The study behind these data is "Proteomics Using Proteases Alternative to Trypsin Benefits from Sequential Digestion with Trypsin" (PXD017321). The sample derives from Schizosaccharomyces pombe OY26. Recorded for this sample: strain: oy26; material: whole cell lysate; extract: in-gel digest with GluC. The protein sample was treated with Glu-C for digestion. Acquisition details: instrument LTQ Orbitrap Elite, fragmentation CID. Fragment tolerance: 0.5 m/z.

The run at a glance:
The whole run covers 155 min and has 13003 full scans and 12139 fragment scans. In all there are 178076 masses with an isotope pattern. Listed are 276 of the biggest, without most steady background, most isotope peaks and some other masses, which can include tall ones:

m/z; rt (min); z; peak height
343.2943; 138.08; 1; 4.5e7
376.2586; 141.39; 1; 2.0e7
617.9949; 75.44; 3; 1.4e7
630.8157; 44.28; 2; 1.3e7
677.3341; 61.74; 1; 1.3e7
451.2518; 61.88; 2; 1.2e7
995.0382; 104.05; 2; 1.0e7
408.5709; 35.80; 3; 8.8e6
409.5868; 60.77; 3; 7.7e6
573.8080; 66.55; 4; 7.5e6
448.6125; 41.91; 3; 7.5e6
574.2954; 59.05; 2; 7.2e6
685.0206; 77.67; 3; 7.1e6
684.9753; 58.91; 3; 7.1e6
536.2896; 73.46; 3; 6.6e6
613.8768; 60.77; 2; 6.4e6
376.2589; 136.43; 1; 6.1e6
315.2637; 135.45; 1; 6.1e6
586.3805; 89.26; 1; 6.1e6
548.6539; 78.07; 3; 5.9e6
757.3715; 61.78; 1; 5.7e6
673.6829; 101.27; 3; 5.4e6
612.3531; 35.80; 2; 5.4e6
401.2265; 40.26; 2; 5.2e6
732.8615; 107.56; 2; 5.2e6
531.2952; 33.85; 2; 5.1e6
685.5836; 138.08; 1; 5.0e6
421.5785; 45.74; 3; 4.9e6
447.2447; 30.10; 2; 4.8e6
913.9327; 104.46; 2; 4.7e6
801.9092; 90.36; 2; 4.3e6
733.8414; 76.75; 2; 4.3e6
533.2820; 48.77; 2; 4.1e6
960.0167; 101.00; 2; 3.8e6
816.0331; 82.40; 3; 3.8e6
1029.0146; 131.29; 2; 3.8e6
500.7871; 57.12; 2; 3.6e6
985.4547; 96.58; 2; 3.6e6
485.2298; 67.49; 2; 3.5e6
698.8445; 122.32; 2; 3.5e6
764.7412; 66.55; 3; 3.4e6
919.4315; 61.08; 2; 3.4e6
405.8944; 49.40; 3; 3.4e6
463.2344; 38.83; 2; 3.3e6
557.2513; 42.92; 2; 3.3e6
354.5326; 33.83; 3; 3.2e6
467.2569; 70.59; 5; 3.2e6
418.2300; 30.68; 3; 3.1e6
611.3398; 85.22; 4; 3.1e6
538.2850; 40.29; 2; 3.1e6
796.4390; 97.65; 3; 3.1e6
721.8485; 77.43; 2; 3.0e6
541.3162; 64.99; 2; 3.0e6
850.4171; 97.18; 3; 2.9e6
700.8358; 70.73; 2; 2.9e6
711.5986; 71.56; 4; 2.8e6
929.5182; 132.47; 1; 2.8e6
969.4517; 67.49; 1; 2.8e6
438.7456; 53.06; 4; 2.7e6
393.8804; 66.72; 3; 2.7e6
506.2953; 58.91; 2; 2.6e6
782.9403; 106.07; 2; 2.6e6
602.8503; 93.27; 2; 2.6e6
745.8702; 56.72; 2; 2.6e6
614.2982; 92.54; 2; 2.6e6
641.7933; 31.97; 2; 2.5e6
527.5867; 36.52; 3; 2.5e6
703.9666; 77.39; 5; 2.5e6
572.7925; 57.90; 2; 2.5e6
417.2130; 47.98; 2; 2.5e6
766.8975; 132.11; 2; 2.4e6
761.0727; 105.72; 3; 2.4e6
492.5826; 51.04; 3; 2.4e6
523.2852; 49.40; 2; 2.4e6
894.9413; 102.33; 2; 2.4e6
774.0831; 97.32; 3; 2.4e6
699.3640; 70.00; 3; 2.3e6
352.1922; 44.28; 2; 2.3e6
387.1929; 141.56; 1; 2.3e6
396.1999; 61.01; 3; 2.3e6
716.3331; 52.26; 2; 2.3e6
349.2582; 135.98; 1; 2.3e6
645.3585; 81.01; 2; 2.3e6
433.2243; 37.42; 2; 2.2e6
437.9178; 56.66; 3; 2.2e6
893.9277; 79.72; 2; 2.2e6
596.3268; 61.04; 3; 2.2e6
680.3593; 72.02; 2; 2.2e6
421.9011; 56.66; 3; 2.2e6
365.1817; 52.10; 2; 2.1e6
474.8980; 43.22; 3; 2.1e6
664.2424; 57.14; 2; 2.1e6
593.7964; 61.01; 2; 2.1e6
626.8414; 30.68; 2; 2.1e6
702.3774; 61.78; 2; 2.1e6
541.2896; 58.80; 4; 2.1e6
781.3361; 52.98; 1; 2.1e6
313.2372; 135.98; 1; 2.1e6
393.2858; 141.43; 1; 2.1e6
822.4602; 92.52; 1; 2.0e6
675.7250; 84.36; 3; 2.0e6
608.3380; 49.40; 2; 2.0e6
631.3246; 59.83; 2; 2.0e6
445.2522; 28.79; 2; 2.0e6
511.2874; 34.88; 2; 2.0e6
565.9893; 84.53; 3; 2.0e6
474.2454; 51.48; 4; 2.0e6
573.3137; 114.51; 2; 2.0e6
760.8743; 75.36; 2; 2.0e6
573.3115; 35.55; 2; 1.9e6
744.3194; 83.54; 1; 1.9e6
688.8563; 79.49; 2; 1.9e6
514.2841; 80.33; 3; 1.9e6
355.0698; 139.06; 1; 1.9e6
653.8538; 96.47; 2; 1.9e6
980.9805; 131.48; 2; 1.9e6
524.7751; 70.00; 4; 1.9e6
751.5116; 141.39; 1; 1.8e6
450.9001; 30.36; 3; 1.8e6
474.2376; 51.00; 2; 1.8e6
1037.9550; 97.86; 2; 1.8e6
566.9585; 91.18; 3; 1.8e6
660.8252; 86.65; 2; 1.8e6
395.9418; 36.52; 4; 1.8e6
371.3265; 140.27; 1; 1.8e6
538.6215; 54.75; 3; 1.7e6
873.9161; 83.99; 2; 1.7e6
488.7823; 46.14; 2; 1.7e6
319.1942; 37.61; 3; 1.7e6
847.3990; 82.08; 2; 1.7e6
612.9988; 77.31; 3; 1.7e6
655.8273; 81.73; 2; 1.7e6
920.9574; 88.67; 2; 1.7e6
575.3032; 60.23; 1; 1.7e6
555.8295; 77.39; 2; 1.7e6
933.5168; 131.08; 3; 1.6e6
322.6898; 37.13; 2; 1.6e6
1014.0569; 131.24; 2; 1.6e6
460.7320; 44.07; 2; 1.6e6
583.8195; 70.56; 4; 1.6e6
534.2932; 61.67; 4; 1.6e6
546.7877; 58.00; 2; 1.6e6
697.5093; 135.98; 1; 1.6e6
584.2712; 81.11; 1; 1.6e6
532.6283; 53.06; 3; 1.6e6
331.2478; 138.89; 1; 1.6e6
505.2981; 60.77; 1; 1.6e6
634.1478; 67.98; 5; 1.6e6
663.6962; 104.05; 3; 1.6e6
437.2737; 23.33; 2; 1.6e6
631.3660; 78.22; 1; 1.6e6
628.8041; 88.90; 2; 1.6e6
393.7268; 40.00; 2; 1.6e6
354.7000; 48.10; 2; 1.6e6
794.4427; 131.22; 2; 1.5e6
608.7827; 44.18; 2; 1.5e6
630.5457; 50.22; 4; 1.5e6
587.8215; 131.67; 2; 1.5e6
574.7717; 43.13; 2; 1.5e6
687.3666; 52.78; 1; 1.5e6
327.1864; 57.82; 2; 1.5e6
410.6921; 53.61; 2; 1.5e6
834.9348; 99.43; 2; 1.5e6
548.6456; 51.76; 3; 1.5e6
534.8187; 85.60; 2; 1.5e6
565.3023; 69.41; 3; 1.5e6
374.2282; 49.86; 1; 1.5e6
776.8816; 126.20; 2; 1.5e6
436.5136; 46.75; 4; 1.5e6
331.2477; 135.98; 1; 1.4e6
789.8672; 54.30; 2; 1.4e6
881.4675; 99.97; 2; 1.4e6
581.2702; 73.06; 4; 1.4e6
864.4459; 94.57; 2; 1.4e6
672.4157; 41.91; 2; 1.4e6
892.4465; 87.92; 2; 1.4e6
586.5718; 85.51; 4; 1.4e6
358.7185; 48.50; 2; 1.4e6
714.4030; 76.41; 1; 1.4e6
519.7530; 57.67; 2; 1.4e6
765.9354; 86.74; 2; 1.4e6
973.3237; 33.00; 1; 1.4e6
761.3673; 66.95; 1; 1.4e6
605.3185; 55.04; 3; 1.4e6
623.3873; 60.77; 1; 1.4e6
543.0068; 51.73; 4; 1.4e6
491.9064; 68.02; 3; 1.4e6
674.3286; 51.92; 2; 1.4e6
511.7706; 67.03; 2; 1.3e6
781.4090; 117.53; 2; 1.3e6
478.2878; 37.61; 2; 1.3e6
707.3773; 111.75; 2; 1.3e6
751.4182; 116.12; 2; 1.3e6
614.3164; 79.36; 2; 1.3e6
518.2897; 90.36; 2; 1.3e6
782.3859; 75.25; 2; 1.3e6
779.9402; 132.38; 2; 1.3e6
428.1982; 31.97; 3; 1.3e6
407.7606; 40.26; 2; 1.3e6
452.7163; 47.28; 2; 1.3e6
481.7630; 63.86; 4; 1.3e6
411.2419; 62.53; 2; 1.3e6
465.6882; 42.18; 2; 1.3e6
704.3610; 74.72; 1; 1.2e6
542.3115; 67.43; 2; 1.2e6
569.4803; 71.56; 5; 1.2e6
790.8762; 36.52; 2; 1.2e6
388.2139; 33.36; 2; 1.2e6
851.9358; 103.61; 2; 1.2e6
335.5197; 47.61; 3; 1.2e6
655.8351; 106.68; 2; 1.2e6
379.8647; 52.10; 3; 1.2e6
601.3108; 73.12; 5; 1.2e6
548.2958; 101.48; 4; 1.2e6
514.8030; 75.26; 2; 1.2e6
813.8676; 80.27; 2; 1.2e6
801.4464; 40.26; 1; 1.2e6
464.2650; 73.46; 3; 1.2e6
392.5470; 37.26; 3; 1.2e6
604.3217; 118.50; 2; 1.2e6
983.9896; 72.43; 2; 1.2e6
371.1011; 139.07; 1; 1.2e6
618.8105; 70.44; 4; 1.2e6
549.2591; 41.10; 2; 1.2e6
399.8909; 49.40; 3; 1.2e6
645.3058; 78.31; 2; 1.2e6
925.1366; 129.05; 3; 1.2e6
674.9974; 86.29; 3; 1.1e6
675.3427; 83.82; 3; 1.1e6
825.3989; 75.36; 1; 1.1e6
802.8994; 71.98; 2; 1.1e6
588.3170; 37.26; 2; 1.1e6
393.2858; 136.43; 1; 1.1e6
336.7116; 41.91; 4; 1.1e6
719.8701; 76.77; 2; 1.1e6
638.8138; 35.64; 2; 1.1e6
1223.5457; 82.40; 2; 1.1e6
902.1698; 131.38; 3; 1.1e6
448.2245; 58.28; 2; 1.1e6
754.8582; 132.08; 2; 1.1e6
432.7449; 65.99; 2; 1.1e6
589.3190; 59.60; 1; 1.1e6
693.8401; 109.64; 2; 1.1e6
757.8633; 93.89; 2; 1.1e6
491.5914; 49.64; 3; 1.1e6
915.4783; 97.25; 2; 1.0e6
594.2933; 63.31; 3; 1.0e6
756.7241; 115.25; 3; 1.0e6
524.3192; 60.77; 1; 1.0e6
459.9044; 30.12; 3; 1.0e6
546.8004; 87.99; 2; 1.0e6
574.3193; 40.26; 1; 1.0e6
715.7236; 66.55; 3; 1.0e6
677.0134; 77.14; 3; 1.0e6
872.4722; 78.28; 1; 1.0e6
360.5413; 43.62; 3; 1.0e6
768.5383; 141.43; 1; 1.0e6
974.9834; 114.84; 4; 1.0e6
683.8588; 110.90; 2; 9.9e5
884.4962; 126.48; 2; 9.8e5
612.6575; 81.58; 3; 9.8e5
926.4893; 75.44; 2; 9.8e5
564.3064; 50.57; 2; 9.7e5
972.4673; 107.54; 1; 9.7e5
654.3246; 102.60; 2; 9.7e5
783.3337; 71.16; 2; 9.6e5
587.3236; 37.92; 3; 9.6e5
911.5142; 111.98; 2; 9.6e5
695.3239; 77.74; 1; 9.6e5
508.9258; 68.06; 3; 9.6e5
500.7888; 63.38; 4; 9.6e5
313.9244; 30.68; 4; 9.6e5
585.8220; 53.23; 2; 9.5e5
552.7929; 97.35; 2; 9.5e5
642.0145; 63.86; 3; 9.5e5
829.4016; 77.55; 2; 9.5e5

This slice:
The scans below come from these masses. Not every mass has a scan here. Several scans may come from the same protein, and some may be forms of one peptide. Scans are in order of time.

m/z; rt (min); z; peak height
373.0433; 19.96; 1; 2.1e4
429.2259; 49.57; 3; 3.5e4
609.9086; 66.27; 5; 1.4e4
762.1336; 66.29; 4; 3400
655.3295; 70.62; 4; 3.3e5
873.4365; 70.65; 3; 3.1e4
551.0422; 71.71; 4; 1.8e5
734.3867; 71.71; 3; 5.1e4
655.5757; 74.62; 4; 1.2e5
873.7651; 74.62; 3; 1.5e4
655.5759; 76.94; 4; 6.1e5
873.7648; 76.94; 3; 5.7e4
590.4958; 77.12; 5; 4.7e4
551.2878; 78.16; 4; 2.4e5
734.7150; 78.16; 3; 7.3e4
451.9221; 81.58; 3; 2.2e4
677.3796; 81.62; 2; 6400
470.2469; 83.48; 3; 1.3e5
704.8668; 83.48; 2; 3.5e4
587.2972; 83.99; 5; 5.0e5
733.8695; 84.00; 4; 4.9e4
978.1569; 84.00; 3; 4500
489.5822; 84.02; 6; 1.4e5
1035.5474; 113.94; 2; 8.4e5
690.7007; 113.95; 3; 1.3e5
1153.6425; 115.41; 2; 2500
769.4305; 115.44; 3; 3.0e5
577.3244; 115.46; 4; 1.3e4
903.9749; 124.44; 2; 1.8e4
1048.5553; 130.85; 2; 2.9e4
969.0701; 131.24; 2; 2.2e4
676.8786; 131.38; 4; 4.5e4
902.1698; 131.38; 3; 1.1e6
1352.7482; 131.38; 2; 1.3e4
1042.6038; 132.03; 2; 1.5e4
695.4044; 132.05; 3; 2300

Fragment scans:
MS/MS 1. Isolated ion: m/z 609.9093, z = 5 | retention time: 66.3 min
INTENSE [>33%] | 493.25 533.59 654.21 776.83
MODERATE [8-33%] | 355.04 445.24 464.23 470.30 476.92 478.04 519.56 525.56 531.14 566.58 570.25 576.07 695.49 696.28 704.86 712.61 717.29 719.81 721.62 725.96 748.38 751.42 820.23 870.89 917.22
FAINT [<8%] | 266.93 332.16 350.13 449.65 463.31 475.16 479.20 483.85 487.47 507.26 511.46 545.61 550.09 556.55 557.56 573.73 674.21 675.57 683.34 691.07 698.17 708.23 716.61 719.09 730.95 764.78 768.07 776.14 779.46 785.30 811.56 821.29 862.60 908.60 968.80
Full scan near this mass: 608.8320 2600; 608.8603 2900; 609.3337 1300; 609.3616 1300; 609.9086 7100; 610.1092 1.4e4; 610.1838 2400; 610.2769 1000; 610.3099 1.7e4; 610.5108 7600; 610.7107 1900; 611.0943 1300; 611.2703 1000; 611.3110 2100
Peptide call: AAREARSPIILQTSNGGAHFFAGKESSNE
ID confidence: 0.90
Close rivals: none in contention
Source protein: Fructose-bisphosphate aldolase (fba1, P36580)
Annotated peaks:
- y14²⁺, 719.81
- y15²⁺, 776.83
- y16²⁺, 820.23
- b9²⁺, 476.92
- b10²⁺, 533.59
- b12²⁺, 654.21
- b14²⁺, 748.38

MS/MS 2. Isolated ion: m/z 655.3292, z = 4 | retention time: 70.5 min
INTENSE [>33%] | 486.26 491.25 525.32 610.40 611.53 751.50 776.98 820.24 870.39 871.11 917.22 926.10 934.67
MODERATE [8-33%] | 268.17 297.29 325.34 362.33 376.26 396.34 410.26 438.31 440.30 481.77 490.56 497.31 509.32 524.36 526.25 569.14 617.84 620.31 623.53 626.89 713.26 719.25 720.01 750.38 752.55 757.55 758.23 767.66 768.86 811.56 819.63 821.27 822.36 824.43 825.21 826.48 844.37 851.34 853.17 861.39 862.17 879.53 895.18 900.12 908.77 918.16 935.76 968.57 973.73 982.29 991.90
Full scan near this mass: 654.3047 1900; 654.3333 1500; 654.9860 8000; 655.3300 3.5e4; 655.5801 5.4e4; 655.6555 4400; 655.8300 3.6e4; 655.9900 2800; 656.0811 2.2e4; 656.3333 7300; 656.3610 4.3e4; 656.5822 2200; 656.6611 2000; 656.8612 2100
Peptide call: ARSPIILQTSNGGAHFFAGKESSNE
ID confidence: 0.99
Close rivals: none in contention
Source protein: Fructose-bisphosphate aldolase (fba1, P36580)
Annotated peaks:
- y7, 750.38
- y9, 968.57
- y11²⁺, 626.89
- y14²⁺, 719.25
- y16²⁺, 820.24
- y17²⁺, 870.39
- y18²⁺, 934.67
- b5, 525.32
- b7, 751.50
- b8, 879.53
- b8²⁺, 440.30
- b9²⁺, 491.25
- b6-H2O or b12²⁺, 620.31
- b5+i, 526.25

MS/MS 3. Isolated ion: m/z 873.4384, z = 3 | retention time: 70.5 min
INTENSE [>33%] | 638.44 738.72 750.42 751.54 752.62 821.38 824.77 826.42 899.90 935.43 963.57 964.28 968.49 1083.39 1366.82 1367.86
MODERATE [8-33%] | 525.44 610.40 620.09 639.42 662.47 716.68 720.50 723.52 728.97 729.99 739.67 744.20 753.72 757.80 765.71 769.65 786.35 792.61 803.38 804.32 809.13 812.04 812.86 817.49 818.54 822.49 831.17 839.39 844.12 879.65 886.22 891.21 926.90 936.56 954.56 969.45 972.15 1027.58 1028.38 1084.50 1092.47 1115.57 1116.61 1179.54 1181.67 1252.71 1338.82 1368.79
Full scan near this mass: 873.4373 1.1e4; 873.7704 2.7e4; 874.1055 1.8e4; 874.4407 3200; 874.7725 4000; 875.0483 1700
The same neutral mass as scan 2, in a different charge state and at about the same time. Shared peaks include scan 2's b5, b7, b8, y7 and y9.
Peptide call: ARSPIILQTSNGGAHFFAGKESSNE
ID confidence: 0.99
Close rivals: none in contention
Source protein: Fructose-bisphosphate aldolase (fba1, P36580)
Annotated peaks:
- y7, 750.42
- y8, 821.38
- y9, 968.49
- y10, 1115.57
- y11, 1252.71
- y12²⁺, 662.47
- b5, 525.44
- b6, 638.44
- b7, 751.54
- b8, 879.65
- b11, 1181.67
- b12²⁺, 620.09
- b14, 1366.82
- b15²⁺, 752.62
- b16²⁺, 826.42
- b17²⁺, 899.90
- b18²⁺, 935.43
- b19²⁺, 963.57
- b20²⁺, 1027.58
- b21²⁺, 1092.47
- b24³⁺, 824.77
- y8-H2O, 803.38
- b19-H2O²⁺, 954.56
- a7, 723.52
- b6+i, 639.42
- y8+i, 822.49
- y9+i, 969.45
- y10+i, 1116.61
- b14+i, 1367.86

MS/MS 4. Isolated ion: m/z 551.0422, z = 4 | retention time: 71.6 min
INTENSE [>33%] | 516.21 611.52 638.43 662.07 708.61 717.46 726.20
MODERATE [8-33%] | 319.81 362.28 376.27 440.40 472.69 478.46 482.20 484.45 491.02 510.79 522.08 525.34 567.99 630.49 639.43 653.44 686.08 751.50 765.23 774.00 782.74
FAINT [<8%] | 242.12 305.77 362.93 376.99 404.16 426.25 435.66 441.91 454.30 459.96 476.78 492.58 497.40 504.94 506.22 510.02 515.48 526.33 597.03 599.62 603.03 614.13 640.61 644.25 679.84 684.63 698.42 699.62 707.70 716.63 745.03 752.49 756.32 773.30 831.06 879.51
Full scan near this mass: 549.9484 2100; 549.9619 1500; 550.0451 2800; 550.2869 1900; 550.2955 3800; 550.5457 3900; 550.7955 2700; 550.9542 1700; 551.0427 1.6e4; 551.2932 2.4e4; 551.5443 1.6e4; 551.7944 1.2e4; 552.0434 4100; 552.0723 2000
Against scan 2, this peptide measures about 417.15 Da lighter. Recurring here: that scan's b5, b7, b8, b8²⁺ and b9²⁺. Moved by the same mass, divided by the ion's charge: scan 2's y14²⁺ to 510.79 (y10²⁺ here), y16²⁺ to 611.52 (y12²⁺ here), y17²⁺ to 662.07 (y13²⁺ here), y18²⁺ to 726.20 (y14²⁺ here).
Peptide call: ARSPIILQTSNGGAHFFAGKE
ID confidence: 0.99
Close rivals: none in contention
Source protein: Fructose-bisphosphate aldolase (fba1, P36580)
Annotated peaks:
- y4, 404.16
- y6, 698.42
- y10²⁺, 510.79
- y11²⁺, 567.99
- y12²⁺, 611.52
- y13²⁺, 662.07
- y14²⁺, 726.20
- y14³⁺, 484.45
- y15²⁺, 782.74
- y15³⁺, 522.08
- b5, 525.34
- b6, 638.43
- b6²⁺, 319.81
- b7, 751.50
- b7²⁺, 376.27
- b8, 879.51
- b8²⁺, 440.40
- b9²⁺, 491.02
- b5+i, 526.33
- b6+i, 639.43

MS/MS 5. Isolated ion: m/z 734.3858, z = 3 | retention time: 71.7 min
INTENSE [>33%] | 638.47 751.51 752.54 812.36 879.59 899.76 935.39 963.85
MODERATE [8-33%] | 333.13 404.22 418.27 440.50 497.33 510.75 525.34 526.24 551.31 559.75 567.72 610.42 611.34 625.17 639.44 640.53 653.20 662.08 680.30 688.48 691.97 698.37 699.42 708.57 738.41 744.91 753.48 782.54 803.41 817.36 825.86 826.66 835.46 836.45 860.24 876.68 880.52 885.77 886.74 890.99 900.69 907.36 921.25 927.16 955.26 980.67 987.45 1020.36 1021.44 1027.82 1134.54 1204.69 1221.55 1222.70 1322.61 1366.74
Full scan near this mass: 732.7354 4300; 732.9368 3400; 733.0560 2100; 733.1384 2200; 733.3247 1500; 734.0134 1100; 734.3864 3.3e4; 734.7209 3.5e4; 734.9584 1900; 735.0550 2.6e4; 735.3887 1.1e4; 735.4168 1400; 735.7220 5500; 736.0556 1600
The same neutral mass as scan 4, at another charge and at about the same time. Recurring here: that scan's b8, b8²⁺, y4, y6, y10²⁺, y11²⁺, y13²⁺ and y15²⁺.
Peptide call: ARSPIILQTSNGGAHFFAGKE
ID confidence: 0.99
Close rivals: none in contention
Source protein: Fructose-bisphosphate aldolase (fba1, P36580)
Annotated peaks:
- y3, 333.13
- y4, 404.22
- y5, 551.31
- y6, 698.37
- y7, 835.46
- y7²⁺, 418.27
- y10²⁺, 510.75
- y11, 1134.54
- y11²⁺, 567.72
- y12, 1221.55
- y13, 1322.61
- y13²⁺, 662.08
- y15²⁺, 782.54
- y19²⁺, 987.45
- b5, 525.34
- b6, 638.47
- b7, 751.51
- b8, 879.59
- b8²⁺, 440.50
- b9, 980.67
- b14, 1366.74
- b16²⁺, 825.86
- b17²⁺, 899.76
- b18²⁺, 935.39
- b19²⁺, 963.85
- b20²⁺, 1027.82
- a5, 497.33
- a6, 610.42
- b5+i, 526.24
- b6+i, 639.44
- y6+i, 699.42
- y7+i, 836.45
- b8+i, 880.52
- y12+i, 1222.70

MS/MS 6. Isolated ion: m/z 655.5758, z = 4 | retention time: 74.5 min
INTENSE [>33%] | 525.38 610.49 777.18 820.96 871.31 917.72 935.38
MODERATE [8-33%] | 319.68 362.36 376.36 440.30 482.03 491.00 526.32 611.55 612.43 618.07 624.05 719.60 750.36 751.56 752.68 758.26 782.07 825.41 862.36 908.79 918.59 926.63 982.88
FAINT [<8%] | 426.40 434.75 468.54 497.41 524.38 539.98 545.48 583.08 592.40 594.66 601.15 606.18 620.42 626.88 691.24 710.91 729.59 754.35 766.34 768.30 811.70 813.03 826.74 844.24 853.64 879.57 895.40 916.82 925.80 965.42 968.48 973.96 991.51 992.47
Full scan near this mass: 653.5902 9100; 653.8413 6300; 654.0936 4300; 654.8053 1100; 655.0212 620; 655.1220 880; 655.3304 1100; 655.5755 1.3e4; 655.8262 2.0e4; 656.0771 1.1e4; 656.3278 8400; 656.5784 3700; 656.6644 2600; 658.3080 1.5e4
Against scan 3, this peptide measures about 0.98 Da heavier. The peaks in common include scan 3's b5, b7, b8, y7 and y9.
Peptide call: ARSPIILQTSN(deam)GGAHFFAGKESSNE
ID confidence: 0.85
Close rivals: none in contention
Source protein: Fructose-bisphosphate aldolase (fba1, P36580)
Annotated peaks:
- y7, 750.36
- y9, 968.48
- y14²⁺, 719.60
- y15²⁺, 777.18
- y17²⁺, 871.31
- y19²⁺, 991.51
- b5, 525.38
- b6²⁺, 319.68
- b7, 751.56
- b7²⁺, 376.36
- b8, 879.57
- b8²⁺, 440.30
- b9²⁺, 491.00
- b18³⁺ or y18³⁺, 624.05
- y18²⁺ or b18²⁺, 935.38
- b5+i, 526.32
- b7+i, 752.68

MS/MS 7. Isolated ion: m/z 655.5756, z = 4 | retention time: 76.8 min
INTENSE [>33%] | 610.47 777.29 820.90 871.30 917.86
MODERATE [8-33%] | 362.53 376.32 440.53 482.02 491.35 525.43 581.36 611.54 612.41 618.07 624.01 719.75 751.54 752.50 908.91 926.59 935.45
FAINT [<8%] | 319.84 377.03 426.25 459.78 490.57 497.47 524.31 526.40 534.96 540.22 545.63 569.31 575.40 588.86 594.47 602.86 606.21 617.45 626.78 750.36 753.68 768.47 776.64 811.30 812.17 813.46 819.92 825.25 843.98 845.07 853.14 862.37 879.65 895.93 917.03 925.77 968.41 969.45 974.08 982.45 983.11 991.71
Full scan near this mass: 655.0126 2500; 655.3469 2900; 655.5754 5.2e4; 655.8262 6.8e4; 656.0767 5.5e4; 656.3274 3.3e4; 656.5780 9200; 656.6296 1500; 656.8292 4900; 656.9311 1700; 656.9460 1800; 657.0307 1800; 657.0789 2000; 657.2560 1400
The same precursor as scan 6, but 2 min later. Recurring here: scan 6's b8, b8²⁺, y7, y9, y14²⁺, y15²⁺, y17²⁺ and y19²⁺.
Peptide call: ARSPIILQTSN(deam)GGAHFFAGKESSNE
ID confidence: 0.60
Close rivals: none in contention
Source protein: Fructose-bisphosphate aldolase (fba1, P36580), if the peptide is right
Annotated peaks:
- y7, 750.36
- y9, 968.41
- y14²⁺, 719.75
- y15²⁺, 777.29
- y17²⁺, 871.30
- y17³⁺, 581.36
- y19²⁺, 991.71
- b5, 525.43
- b7, 751.54
- b8, 879.65
- b8²⁺, 440.53
- a6, 610.47
- y18³⁺ or b18³⁺, 624.01
- b5+i, 526.40
- b7+i, 752.50
- y9+i, 969.45

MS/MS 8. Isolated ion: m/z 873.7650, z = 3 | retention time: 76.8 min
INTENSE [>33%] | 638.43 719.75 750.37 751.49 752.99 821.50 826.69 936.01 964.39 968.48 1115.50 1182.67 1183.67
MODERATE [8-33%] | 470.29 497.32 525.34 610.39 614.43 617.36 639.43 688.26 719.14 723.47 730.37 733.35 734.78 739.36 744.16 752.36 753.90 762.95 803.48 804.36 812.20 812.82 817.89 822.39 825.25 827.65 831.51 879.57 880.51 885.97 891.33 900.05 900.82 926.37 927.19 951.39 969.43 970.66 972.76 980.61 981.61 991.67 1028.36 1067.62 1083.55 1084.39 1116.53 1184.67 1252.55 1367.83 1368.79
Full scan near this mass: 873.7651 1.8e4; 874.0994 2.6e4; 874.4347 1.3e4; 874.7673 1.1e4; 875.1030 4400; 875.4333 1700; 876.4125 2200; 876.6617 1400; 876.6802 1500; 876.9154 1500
The same neutral mass as scan 6, in a different charge state, but 2 min later. Shared peaks include scan 6's b5, b7, b8, y7, y9, y14²⁺ and y19²⁺.
Peptide call: ARSPIILQTSN(deam)GGAHFFAGKESSNE
ID confidence: 0.95
Close rivals: none in contention
Source protein: Fructose-bisphosphate aldolase (fba1, P36580)
Annotated peaks:
- y7, 750.37
- y8, 821.50
- y9, 968.48
- y10, 1115.50
- y11, 1252.55
- y14²⁺, 719.75
- y19²⁺, 991.67
- b5, 525.34
- b6, 638.43
- b7, 751.49
- b8, 879.57
- b9, 980.61
- b10, 1067.62
- b11, 1182.67
- b14, 1367.83
- b15²⁺, 752.99
- b16²⁺, 826.69
- b17²⁺, 900.05
- b19²⁺, 964.39
- b20²⁺, 1028.36
- y7-NH3, 733.35
- y8-NH3, 804.36
- y9-NH3, 951.39
- b21-H2O²⁺, 1083.55
- a5, 497.32
- a6, 610.39
- a7, 723.47
- b6+i, 639.43
- b7+i, 752.36
- y8+i, 822.39
- y9+i, 969.43
- y10+i, 1116.53
- b11+i, 1183.67
- b14+i, 1368.79

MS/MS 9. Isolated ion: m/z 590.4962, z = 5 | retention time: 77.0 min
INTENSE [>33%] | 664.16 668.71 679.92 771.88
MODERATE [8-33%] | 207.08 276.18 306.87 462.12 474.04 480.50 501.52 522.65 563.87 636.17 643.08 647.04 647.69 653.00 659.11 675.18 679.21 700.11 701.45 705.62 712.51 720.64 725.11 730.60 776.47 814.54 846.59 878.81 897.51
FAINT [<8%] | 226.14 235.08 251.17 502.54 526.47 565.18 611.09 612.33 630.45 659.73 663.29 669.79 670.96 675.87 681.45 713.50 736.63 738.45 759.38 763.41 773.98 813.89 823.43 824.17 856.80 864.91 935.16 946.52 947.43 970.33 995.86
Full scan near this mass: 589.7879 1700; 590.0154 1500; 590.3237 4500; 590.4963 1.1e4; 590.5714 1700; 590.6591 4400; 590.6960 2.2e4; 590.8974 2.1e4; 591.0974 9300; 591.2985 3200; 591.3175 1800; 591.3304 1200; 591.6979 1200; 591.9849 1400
Peptide call: AYFKIHGEPLFSSHM(ox)LDLSEEPKKE
ID confidence: 0.98
Close rivals: none in contention
Source protein: Fructose-bisphosphate aldolase (fba1, P36580)
Annotated peaks:
- y2, 276.18
- y4, 501.52
- y4²⁺, 251.17
- y5, 630.45
- y6, 759.38
- y7, 846.59
- y8²⁺, 480.50
- y12²⁺, 736.63
- y14²⁺, 823.43
- y16³⁺, 636.17
- y17³⁺, 668.71
- b2, 235.08
- b8, 946.52
- b8²⁺, 474.04
- b9²⁺, 522.65
- b17³⁺, 664.16
- y14-H2O²⁺, 814.54
- a2, 207.08
- b13-H2O²⁺ or y19³⁺, 730.60
- y4+i, 502.54

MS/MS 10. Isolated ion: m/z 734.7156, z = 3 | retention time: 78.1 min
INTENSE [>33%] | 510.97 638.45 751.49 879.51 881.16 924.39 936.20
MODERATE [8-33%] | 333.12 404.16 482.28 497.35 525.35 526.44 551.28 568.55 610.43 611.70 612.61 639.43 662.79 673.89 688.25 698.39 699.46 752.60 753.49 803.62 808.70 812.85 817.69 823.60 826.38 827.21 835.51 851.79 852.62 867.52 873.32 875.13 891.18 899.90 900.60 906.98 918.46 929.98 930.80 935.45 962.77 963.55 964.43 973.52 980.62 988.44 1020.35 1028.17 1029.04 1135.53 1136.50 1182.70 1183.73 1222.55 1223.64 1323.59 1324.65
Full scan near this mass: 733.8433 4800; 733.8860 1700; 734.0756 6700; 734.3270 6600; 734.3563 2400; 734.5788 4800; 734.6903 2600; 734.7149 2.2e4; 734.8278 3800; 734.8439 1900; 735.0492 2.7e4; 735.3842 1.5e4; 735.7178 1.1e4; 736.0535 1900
Against scan 4, this peptide measures about 0.99 Da heavier. Recurring here: that scan's b5, b6, b7, b8, y4, y6 and y10²⁺.
Peptide call: ARSPIILQTSN(deam)GGAHFFAGKE
ID confidence: 0.99
Close rivals: none in contention
Source protein: Fructose-bisphosphate aldolase (fba1, P36580)
Annotated peaks:
- y3, 333.12
- y4, 404.16
- y5, 551.28
- y6, 698.39
- y7, 835.51
- y10²⁺, 510.97
- y11, 1135.53
- y11²⁺, 568.55
- y12, 1222.55
- y13, 1323.59
- y13²⁺, 662.79
- b5, 525.35
- b6, 638.45
- b7, 751.49
- b8, 879.51
- b9, 980.62
- b11, 1182.70
- b16²⁺, 826.38
- b17²⁺, 899.90
- b20²⁺, 1028.17
- b17-H2O²⁺, 891.18
- a5, 497.35
- a6, 610.43
- b18²⁺ or y18-H2O²⁺, 935.45
- y9 or b9-NH3, 963.55
- b5+i, 526.44
- b6+i, 639.43
- y6+i, 699.46
- y11+i, 1136.50
- b11+i, 1183.73
- y12+i, 1223.64
- y13+i, 1324.65

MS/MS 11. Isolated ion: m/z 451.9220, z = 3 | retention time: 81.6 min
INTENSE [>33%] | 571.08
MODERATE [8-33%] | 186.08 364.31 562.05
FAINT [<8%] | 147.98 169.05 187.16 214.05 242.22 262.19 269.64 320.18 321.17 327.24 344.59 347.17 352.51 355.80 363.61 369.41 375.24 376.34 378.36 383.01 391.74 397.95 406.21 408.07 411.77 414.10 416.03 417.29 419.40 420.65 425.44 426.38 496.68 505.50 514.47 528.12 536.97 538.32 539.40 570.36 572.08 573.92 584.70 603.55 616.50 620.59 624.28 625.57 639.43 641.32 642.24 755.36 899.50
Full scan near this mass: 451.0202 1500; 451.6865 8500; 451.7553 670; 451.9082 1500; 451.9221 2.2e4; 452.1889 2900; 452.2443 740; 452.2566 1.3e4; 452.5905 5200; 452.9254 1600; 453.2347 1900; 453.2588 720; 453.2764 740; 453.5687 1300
Peptide call: NVLKLFTYARE
ID confidence: 0.99
Close rivals: none in contention
Source protein: Fructose-bisphosphate aldolase (fba1, P36580)
Annotated peaks:
- y3, 375.24
- y4, 538.32
- y5, 639.43
- y5²⁺, 320.18
- y8²⁺, 514.47
- y9²⁺, 571.08
- y10²⁺, 620.59
- b2, 214.05
- y9-H2O²⁺, 562.05
- a2, 186.08
- y3+i, 376.34
- y4+i, 539.40

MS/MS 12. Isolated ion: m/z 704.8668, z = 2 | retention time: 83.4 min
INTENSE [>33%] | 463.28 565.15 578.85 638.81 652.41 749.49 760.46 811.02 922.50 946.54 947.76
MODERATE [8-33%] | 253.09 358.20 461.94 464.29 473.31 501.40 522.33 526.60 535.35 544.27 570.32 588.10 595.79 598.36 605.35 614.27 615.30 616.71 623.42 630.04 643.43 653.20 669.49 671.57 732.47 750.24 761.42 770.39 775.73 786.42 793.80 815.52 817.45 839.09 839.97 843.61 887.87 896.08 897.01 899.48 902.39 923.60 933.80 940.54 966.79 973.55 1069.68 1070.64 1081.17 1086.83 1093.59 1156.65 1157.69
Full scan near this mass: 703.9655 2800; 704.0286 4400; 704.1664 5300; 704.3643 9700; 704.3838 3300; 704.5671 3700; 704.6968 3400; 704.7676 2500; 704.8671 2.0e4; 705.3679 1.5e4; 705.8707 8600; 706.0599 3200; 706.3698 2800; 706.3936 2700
Peptide call: AYFKIHGEPLFS
ID confidence: 0.99
Close rivals: none in contention
Source protein: Fructose-bisphosphate aldolase (fba1, P36580)
Annotated peaks:
- y2, 253.09
- y4, 463.28
- y7, 786.42
- y8, 899.48
- y10²⁺, 588.10
- y11²⁺, 669.49
- b5, 623.42
- b6, 760.46
- b7, 817.45
- b8, 946.54
- b10, 1156.65
- b11²⁺, 652.41
- b5-H2O, 605.35
- a6, 732.47
- b10²⁺ or y10-H2O²⁺, 578.85
- y4+i, 464.29
- b6+i, 761.42
- b10+i, 1157.69

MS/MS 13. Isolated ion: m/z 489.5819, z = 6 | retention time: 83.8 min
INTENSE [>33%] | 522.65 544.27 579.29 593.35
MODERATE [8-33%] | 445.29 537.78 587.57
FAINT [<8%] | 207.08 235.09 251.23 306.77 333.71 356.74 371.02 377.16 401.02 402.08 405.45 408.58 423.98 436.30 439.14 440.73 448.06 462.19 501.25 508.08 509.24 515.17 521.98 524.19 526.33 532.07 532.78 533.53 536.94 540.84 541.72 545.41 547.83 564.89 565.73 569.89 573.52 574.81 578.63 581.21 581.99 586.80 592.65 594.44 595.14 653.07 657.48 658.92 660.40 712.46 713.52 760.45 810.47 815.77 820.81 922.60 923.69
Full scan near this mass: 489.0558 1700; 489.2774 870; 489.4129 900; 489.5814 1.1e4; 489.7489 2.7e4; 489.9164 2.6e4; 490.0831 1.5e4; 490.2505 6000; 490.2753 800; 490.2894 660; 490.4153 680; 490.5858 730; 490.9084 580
Relative to scan 9, the neutral mass is about 16.00 Da lighter. Shared peaks include scan 9's b2, b9²⁺ and y4.
Peptide call: AYFKIHGEPLFSSHMLDLSEEPKKE
ID confidence: 0.90
Close rivals: none in contention
Source protein: Fructose-bisphosphate aldolase (fba1, P36580)
Annotated peaks:
- y4, 501.25
- y9²⁺, 537.78
- y14³⁺, 544.27
- y15³⁺, 593.35
- b2, 235.09
- b9²⁺, 522.65
- b10²⁺, 579.29
- a2, 207.08

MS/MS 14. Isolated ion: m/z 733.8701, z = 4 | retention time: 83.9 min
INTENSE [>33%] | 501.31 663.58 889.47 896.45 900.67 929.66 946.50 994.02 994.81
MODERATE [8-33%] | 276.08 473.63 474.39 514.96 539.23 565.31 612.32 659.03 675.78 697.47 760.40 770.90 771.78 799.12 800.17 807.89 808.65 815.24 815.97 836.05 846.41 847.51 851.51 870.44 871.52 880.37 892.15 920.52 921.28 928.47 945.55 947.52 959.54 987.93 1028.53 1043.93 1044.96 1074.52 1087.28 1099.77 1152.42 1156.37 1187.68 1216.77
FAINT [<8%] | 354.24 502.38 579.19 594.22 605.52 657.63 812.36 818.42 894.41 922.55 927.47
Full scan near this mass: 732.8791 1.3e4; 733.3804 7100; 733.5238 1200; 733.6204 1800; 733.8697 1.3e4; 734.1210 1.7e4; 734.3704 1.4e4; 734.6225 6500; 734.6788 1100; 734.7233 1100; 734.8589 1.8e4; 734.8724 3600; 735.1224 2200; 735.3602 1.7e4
Relative to scan 9, the neutral mass is about 15.99 Da lighter. Shared peaks include that scan's b8, y2, y4 and y7.
Peptide call: AYFKIHGEPLFSSHMLDLSEEPKKE
ID confidence: 0.99
Close rivals: none in contention
Source protein: Fructose-bisphosphate aldolase (fba1, P36580)
Annotated peaks:
- y2, 276.08
- y4, 501.31
- y7, 846.41
- y8, 959.54
- y9, 1074.52
- y10, 1187.68
- y10²⁺, 594.22
- y16²⁺, 945.55
- y17²⁺, 994.02
- y19²⁺, 1087.28
- y20³⁺, 770.90
- b6, 760.40
- b8, 946.50
- b10²⁺, 579.19
- b14²⁺, 807.89
- b14³⁺, 539.23
- b17²⁺, 987.93
- b18²⁺, 1043.93
- b20²⁺, 1152.42
- b21²⁺, 1216.77
- y5-H2O, 612.32
- b5-H2O, 605.52
- b8-H2O, 928.47
- b14-H2O²⁺, 799.12
- a3, 354.24
- y4+i, 502.38
- y7+i, 847.51
- b8+i, 947.52

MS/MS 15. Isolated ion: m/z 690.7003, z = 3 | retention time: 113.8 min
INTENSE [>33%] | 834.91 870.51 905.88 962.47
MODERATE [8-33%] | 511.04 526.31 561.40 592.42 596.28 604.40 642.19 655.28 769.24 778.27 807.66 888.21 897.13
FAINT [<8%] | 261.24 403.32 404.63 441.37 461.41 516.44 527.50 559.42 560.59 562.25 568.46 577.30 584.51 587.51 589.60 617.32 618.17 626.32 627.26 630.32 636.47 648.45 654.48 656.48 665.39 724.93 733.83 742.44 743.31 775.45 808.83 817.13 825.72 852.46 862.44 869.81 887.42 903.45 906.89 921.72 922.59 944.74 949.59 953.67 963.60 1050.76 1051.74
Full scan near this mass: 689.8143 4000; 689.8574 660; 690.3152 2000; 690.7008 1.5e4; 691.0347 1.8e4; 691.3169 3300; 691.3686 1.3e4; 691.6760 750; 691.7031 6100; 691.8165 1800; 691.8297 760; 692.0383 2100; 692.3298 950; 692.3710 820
Peptide call: HGFAIPAINVTSSSTAIAALE
ID confidence: 0.99
Close rivals: none in contention
Source protein: Fructose-bisphosphate aldolase (fba1, P36580)
Annotated peaks:
- y2, 261.24
- y4, 403.32
- y5, 516.44
- y6, 587.51
- y8, 775.45
- y10, 949.59
- y11, 1050.76
- b5, 526.31
- b8, 807.66
- b9, 921.72
- b10²⁺, 511.04
- b11²⁺, 561.40
- b13²⁺, 648.45
- b16²⁺, 778.27
- b17²⁺, 834.91
- b19²⁺, 905.88
- b20²⁺, 962.47
- b16-H2O²⁺, 769.24
- b5+i, 527.50
- b8+i, 808.83
- b9+i, 922.59
- y11+i, 1051.74

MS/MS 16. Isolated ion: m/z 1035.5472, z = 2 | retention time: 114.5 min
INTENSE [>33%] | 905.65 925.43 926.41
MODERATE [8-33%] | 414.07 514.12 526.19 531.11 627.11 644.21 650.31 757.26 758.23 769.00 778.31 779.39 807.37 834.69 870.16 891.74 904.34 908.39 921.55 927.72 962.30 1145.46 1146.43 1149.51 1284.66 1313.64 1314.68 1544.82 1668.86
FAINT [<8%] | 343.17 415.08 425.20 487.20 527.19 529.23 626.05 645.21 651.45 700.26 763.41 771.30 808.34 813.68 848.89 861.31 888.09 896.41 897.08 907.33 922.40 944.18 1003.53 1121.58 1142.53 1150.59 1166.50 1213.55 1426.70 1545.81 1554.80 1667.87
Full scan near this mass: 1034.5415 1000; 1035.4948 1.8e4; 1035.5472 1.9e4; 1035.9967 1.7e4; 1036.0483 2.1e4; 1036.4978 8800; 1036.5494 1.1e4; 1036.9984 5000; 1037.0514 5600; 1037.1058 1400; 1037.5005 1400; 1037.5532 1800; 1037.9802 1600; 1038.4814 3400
Same neutral mass as scan 15, at another charge. Recurring here: scan 15's b5, b8, b9, b17²⁺, b19²⁺ and b20²⁺.
Peptide call: HGFAIPAINVTSSSTAIAALE
ID confidence: 0.90
Close rivals: none in contention
Source protein: Fructose-bisphosphate aldolase (fba1, P36580)
Annotated peaks:
- y12, 1149.51
- y16, 1544.82
- b5, 526.19
- b8, 807.37
- b9, 921.55
- b11, 1121.58
- b16, 1554.80
- b17, 1667.87
- b17²⁺, 834.69
- b18²⁺, 870.16
- b19²⁺, 905.65
- b20²⁺, 962.30
- y8-H2O, 757.26
- b9-NH3, 904.34
- b10-NH3, 1003.53
- b5+i, 527.19
- y8-H2O+i, 758.23
- b8+i, 808.34
- b9+i, 922.40
- y12+i, 1150.59
- y16+i, 1545.81
- b17+i, 1668.86

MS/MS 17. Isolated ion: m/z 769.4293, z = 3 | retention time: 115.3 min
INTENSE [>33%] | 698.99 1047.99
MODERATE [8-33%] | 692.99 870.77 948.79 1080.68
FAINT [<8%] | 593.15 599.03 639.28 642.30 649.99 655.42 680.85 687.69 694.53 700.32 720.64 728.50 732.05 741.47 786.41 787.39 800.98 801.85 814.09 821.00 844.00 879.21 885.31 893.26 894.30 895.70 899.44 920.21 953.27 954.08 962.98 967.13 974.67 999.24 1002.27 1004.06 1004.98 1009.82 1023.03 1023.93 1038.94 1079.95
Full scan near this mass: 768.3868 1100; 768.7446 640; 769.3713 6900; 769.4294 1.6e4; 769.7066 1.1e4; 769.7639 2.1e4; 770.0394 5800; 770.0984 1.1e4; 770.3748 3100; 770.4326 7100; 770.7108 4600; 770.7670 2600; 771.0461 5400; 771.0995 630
Peptide call: IVPTGVITGDNVLKLFTYARE
ID confidence: 0.99
Close rivals: none in contention
Source protein: Fructose-bisphosphate aldolase (fba1, P36580)
Annotated peaks:
- y5, 639.28
- y14²⁺, 814.09
- y15²⁺, 870.77
- y16²⁺, 920.21
- y17²⁺, 948.79
- y18²⁺, 999.24
- y19²⁺, 1047.99
- y19³⁺, 698.99
- b17²⁺, 885.31
- y19-H2O³⁺, 692.99

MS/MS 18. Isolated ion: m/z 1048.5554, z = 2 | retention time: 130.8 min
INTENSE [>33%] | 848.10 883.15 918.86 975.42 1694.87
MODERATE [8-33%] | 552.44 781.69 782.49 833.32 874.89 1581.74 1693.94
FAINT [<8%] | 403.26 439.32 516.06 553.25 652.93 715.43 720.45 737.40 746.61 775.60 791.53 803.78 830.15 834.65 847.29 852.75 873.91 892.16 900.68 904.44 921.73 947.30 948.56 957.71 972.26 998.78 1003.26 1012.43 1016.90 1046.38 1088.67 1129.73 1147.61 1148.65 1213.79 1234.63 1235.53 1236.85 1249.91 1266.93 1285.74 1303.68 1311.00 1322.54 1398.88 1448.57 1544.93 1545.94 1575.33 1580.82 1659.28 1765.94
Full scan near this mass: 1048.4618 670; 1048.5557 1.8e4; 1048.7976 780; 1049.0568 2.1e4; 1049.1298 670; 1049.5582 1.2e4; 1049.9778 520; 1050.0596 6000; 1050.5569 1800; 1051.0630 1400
Against scan 16, the neutral mass is about 26.02 Da heavier. Recurring here: scan 16's y16. Moved by the same mass: scan 16's b5 to 552.44, b8 to 833.32, b11 to 1147.61, b16 to 1580.82, b17 to 1693.94.
Peptide call: (+26)-HGFAIPAINVTSSSTAIAALE
ID confidence: 0.80
Close rivals: none in contention
Source protein: Fructose-bisphosphate aldolase (fba1, P36580), if the peptide is right
Annotated peaks:
- y4, 403.26
- y8, 775.60
- y16, 1544.93
- b4, 439.32
- b5, 552.44
- b7, 720.45
- b8, 833.32
- b11, 1147.61
- b12, 1234.63
- b16, 1580.82
- b17, 1693.94
- b18²⁺, 883.15
- b19²⁺, 918.86
- b20²⁺, 975.42
- b11-H2O, 1129.73
- b13-H2O, 1303.68
- b5+i, 553.25

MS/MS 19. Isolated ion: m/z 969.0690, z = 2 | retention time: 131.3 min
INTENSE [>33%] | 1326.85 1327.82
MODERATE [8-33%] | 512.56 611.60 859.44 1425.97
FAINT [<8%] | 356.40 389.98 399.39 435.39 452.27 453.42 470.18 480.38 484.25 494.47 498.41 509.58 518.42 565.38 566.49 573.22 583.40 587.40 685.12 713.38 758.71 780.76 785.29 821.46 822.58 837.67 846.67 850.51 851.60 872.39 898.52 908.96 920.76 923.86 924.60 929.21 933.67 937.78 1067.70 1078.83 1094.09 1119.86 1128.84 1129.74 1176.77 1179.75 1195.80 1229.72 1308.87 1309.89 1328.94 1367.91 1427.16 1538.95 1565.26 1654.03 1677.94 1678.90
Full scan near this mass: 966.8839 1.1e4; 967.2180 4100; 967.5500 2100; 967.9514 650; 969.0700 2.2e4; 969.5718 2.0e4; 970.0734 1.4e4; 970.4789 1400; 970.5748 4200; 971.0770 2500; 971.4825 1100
Peptide call: GILDIVPTGVITGDNVLKL
ID confidence: 0.99
Close rivals: none in contention
Source protein: Fructose-bisphosphate aldolase (fba1, P36580)
Annotated peaks:
- y7, 758.71
- y8, 859.44
- y11, 1128.84
- y12, 1229.72
- y13, 1326.85
- y14, 1425.97
- y15, 1538.95
- y16, 1654.03
- b4, 399.39
- b5, 512.56
- b6, 611.60
- b11, 1078.83
- b12, 1179.75
- b17, 1677.94
- y3-NH3, 356.40
- y13-H2O, 1308.87
- b5-H2O, 494.47
- a6, 583.40
- y11+i, 1129.74
- y13+i, 1327.82
- y14+i, 1427.16
- b17+i, 1678.90

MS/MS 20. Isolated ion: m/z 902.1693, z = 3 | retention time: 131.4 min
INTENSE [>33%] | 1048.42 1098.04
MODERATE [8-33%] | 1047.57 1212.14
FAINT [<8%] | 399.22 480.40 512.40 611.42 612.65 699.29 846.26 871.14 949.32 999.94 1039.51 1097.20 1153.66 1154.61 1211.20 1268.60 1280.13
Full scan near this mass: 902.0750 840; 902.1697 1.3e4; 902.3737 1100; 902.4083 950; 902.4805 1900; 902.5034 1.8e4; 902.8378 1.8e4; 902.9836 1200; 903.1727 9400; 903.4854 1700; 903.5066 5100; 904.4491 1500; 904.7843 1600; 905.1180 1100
Against scan 19, the neutral mass is about 767.36 Da heavier. Recurring here: scan 19's b4, b5 and b6.
Peptide call: GILDIVPTGVITGDNVLKLFTYARE
ID confidence: 0.60
Close rivals: none in contention
Source protein: Fructose-bisphosphate aldolase (fba1, P36580), if the peptide is right
Annotated peaks:
- y19²⁺, 1047.57
- y20²⁺, 1097.20
- b4, 399.22
- b5, 512.40
- b6, 611.42

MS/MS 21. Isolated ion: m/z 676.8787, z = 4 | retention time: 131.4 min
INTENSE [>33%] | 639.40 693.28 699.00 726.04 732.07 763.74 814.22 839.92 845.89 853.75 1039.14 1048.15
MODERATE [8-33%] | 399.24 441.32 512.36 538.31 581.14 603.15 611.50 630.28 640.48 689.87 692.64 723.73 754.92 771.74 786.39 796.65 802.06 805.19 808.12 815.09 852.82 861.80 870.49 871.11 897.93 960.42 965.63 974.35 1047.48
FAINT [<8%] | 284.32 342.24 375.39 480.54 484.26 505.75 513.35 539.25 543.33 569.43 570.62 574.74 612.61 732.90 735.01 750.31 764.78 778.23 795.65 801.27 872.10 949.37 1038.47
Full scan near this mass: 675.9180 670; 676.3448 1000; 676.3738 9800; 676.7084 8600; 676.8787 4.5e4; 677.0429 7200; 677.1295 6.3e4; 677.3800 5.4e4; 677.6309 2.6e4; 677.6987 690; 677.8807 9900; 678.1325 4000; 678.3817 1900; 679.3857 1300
Relative to scan 17, the neutral mass is about 398.22 Da heavier. Shared peaks include that scan's y5, y14²⁺, y15²⁺ and y19³⁺.
Peptide call: GILDIVPTGVITGDNVLKLFTYARE
ID confidence: 0.99
Close rivals: none in contention
Source protein: Fructose-bisphosphate aldolase (fba1, P36580)
Annotated peaks:
- y3, 375.39
- y4, 538.31
- y5, 639.40
- y6, 786.39
- y12²⁺, 735.01
- y13²⁺, 763.74
- y14²⁺, 814.22
- y15²⁺, 870.49
- y19²⁺, 1047.48
- y19³⁺, 699.00
- y20³⁺, 732.07
- y22³⁺, 808.12
- y23³⁺, 845.89
- b3, 284.32
- b4, 399.24
- b5, 512.36
- b6, 611.50
- b10, 965.63
- b17²⁺, 839.92
- b19²⁺, 960.42
- b5+i, 513.35
- y4+i, 539.25
- b6+i, 612.61
- y5+i, 640.48

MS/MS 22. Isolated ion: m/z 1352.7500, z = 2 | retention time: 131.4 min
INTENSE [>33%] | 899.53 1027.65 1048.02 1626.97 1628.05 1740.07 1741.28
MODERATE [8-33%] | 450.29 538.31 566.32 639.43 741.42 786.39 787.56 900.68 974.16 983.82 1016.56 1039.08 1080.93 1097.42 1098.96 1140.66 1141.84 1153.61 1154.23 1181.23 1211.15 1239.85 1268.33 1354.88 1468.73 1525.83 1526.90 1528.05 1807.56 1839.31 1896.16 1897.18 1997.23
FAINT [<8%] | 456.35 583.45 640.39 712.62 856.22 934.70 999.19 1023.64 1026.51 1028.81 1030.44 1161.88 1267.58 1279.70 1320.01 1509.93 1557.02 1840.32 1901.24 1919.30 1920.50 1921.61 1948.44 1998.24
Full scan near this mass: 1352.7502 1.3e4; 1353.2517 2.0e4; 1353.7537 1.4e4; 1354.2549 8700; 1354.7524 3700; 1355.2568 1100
The same neutral mass as scan 21, at another charge and at about the same time. The peaks in common include that scan's y4, y5 and y6.
Peptide call: GILDIVPTGVITGDNVLKLFTYARE
ID confidence: 0.99
Close rivals: none in contention
Source protein: Fructose-bisphosphate aldolase (fba1, P36580)
Annotated peaks:
- y4, 538.31
- y5, 639.43
- y6, 786.39
- y7, 899.53
- y8, 1027.65
- y9, 1140.66
- y10, 1239.85
- y12, 1468.73
- y13, 1525.83
- y14, 1626.97
- y15, 1740.07
- y16, 1839.31
- y17, 1896.16
- y18, 1997.23
- y18²⁺, 999.19
- y19²⁺, 1048.02
- y20²⁺, 1097.42
- y21²⁺, 1153.61
- y22²⁺, 1211.15
- b19, 1919.30
- b12-H2O, 1161.88
- b19-H2O, 1901.24
- a6, 583.45
- y6+i, 787.56
- y7+i, 900.68
- y8+i, 1028.81
- y9+i, 1141.84
- y13+i, 1526.90
- y14+i, 1628.05
- y16+i, 1840.32
- y17+i, 1897.18
- b19+i, 1920.50
- y18+i, 1998.24

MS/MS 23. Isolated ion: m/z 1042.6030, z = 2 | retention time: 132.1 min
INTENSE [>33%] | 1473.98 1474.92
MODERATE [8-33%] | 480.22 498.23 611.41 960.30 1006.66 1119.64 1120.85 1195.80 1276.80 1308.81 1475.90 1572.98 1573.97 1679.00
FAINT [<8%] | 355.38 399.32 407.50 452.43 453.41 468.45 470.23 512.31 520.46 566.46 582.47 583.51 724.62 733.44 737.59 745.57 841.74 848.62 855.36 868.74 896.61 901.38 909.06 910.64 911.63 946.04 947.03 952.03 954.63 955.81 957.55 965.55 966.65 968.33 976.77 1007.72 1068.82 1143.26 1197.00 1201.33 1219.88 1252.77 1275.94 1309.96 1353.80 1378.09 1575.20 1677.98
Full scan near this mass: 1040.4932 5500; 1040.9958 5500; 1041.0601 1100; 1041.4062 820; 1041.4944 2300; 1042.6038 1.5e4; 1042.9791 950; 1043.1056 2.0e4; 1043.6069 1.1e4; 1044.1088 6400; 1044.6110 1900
Against scan 19, the neutral mass is about 147.07 Da heavier. Recurring here: that scan's b4, b5, b6 and b17. Moved by the same mass: scan 19's y8 to 1006.66 (y9 here), y13 to 1473.98 (y14 here), y14 to 1572.98 (y15 here).
Peptide call: GILDIVPTGVITGDNVLKLF
ID confidence: 0.99
Close rivals: none in contention
Source protein: Fructose-bisphosphate aldolase (fba1, P36580)
Annotated peaks:
- y4, 520.46
- y6, 733.44
- y9, 1006.66
- y10, 1119.64
- y14, 1473.98
- y14²⁺, 737.59
- y15, 1572.98
- y18²⁺, 957.55
- b4, 399.32
- b5, 512.31
- b6, 611.41
- b10, 965.55
- b17, 1677.98
- b19²⁺, 960.30
- a6, 583.51
- y9+i, 1007.72
- y14+i, 1474.92
- y15+i, 1573.97

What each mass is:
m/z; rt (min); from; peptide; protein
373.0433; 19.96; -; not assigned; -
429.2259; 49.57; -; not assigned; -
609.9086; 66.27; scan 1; AAREARSPIILQTSNGGAHFFAGKESSNE; fba1
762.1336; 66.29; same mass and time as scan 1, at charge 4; AAREARSPIILQTSNGGAHFFAGKESSNE; fba1
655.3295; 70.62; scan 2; ARSPIILQTSNGGAHFFAGKESSNE; fba1
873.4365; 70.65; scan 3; ARSPIILQTSNGGAHFFAGKESSNE; fba1
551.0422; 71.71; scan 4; ARSPIILQTSNGGAHFFAGKE; fba1
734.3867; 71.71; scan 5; ARSPIILQTSNGGAHFFAGKE; fba1
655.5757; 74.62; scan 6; ARSPIILQTSN(deam)GGAHFFAGKESSNE; fba1
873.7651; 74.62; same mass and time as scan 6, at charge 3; ARSPIILQTSN(deam)GGAHFFAGKESSNE; fba1
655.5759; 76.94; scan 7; ARSPIILQTSN(deam)GGAHFFAGKESSNE (uncertain); fba1, if the peptide is right
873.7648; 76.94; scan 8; ARSPIILQTSN(deam)GGAHFFAGKESSNE; fba1
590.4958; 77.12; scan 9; AYFKIHGEPLFSSHM(ox)LDLSEEPKKE; fba1
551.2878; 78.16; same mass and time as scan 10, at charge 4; ARSPIILQTSN(deam)GGAHFFAGKE; fba1
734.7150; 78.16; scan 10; ARSPIILQTSN(deam)GGAHFFAGKE; fba1
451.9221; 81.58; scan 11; NVLKLFTYARE; fba1
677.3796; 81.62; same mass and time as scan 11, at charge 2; NVLKLFTYARE; fba1
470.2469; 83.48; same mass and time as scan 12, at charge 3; AYFKIHGEPLFS; fba1
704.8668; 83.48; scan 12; AYFKIHGEPLFS; fba1
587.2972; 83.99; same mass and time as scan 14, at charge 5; AYFKIHGEPLFSSHMLDLSEEPKKE; fba1
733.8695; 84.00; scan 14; AYFKIHGEPLFSSHMLDLSEEPKKE; fba1
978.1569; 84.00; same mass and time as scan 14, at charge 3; AYFKIHGEPLFSSHMLDLSEEPKKE; fba1
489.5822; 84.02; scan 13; AYFKIHGEPLFSSHMLDLSEEPKKE; fba1
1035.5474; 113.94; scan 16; HGFAIPAINVTSSSTAIAALE; fba1
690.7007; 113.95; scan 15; HGFAIPAINVTSSSTAIAALE; fba1
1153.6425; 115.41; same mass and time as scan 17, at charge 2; IVPTGVITGDNVLKLFTYARE; fba1
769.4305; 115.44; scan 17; IVPTGVITGDNVLKLFTYARE; fba1
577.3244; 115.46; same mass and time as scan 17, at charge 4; IVPTGVITGDNVLKLFTYARE; fba1
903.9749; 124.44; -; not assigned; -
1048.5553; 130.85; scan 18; (+26)-HGFAIPAINVTSSSTAIAALE (uncertain); fba1, if the peptide is right
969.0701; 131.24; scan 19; GILDIVPTGVITGDNVLKL; fba1
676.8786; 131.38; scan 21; GILDIVPTGVITGDNVLKLFTYARE; fba1
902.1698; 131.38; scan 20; GILDIVPTGVITGDNVLKLFTYARE (uncertain); fba1, if the peptide is right
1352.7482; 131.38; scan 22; GILDIVPTGVITGDNVLKLFTYARE; fba1
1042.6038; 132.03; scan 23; GILDIVPTGVITGDNVLKLF; fba1
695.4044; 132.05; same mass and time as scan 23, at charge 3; GILDIVPTGVITGDNVLKLF; fba1

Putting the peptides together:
- Scans 1, 2, 3, 4, 5, 6, 8, 9, 10, 11, 12, 13, 14, 15, 16, 17, 19, 21, 22 and 23: 11 peptides of Fructose-bisphosphate aldolase (fba1, P36580). These scans cover residues 2-76 and 127-151 of its 358 residues. Scans 7, 18 and 20 may belong here too.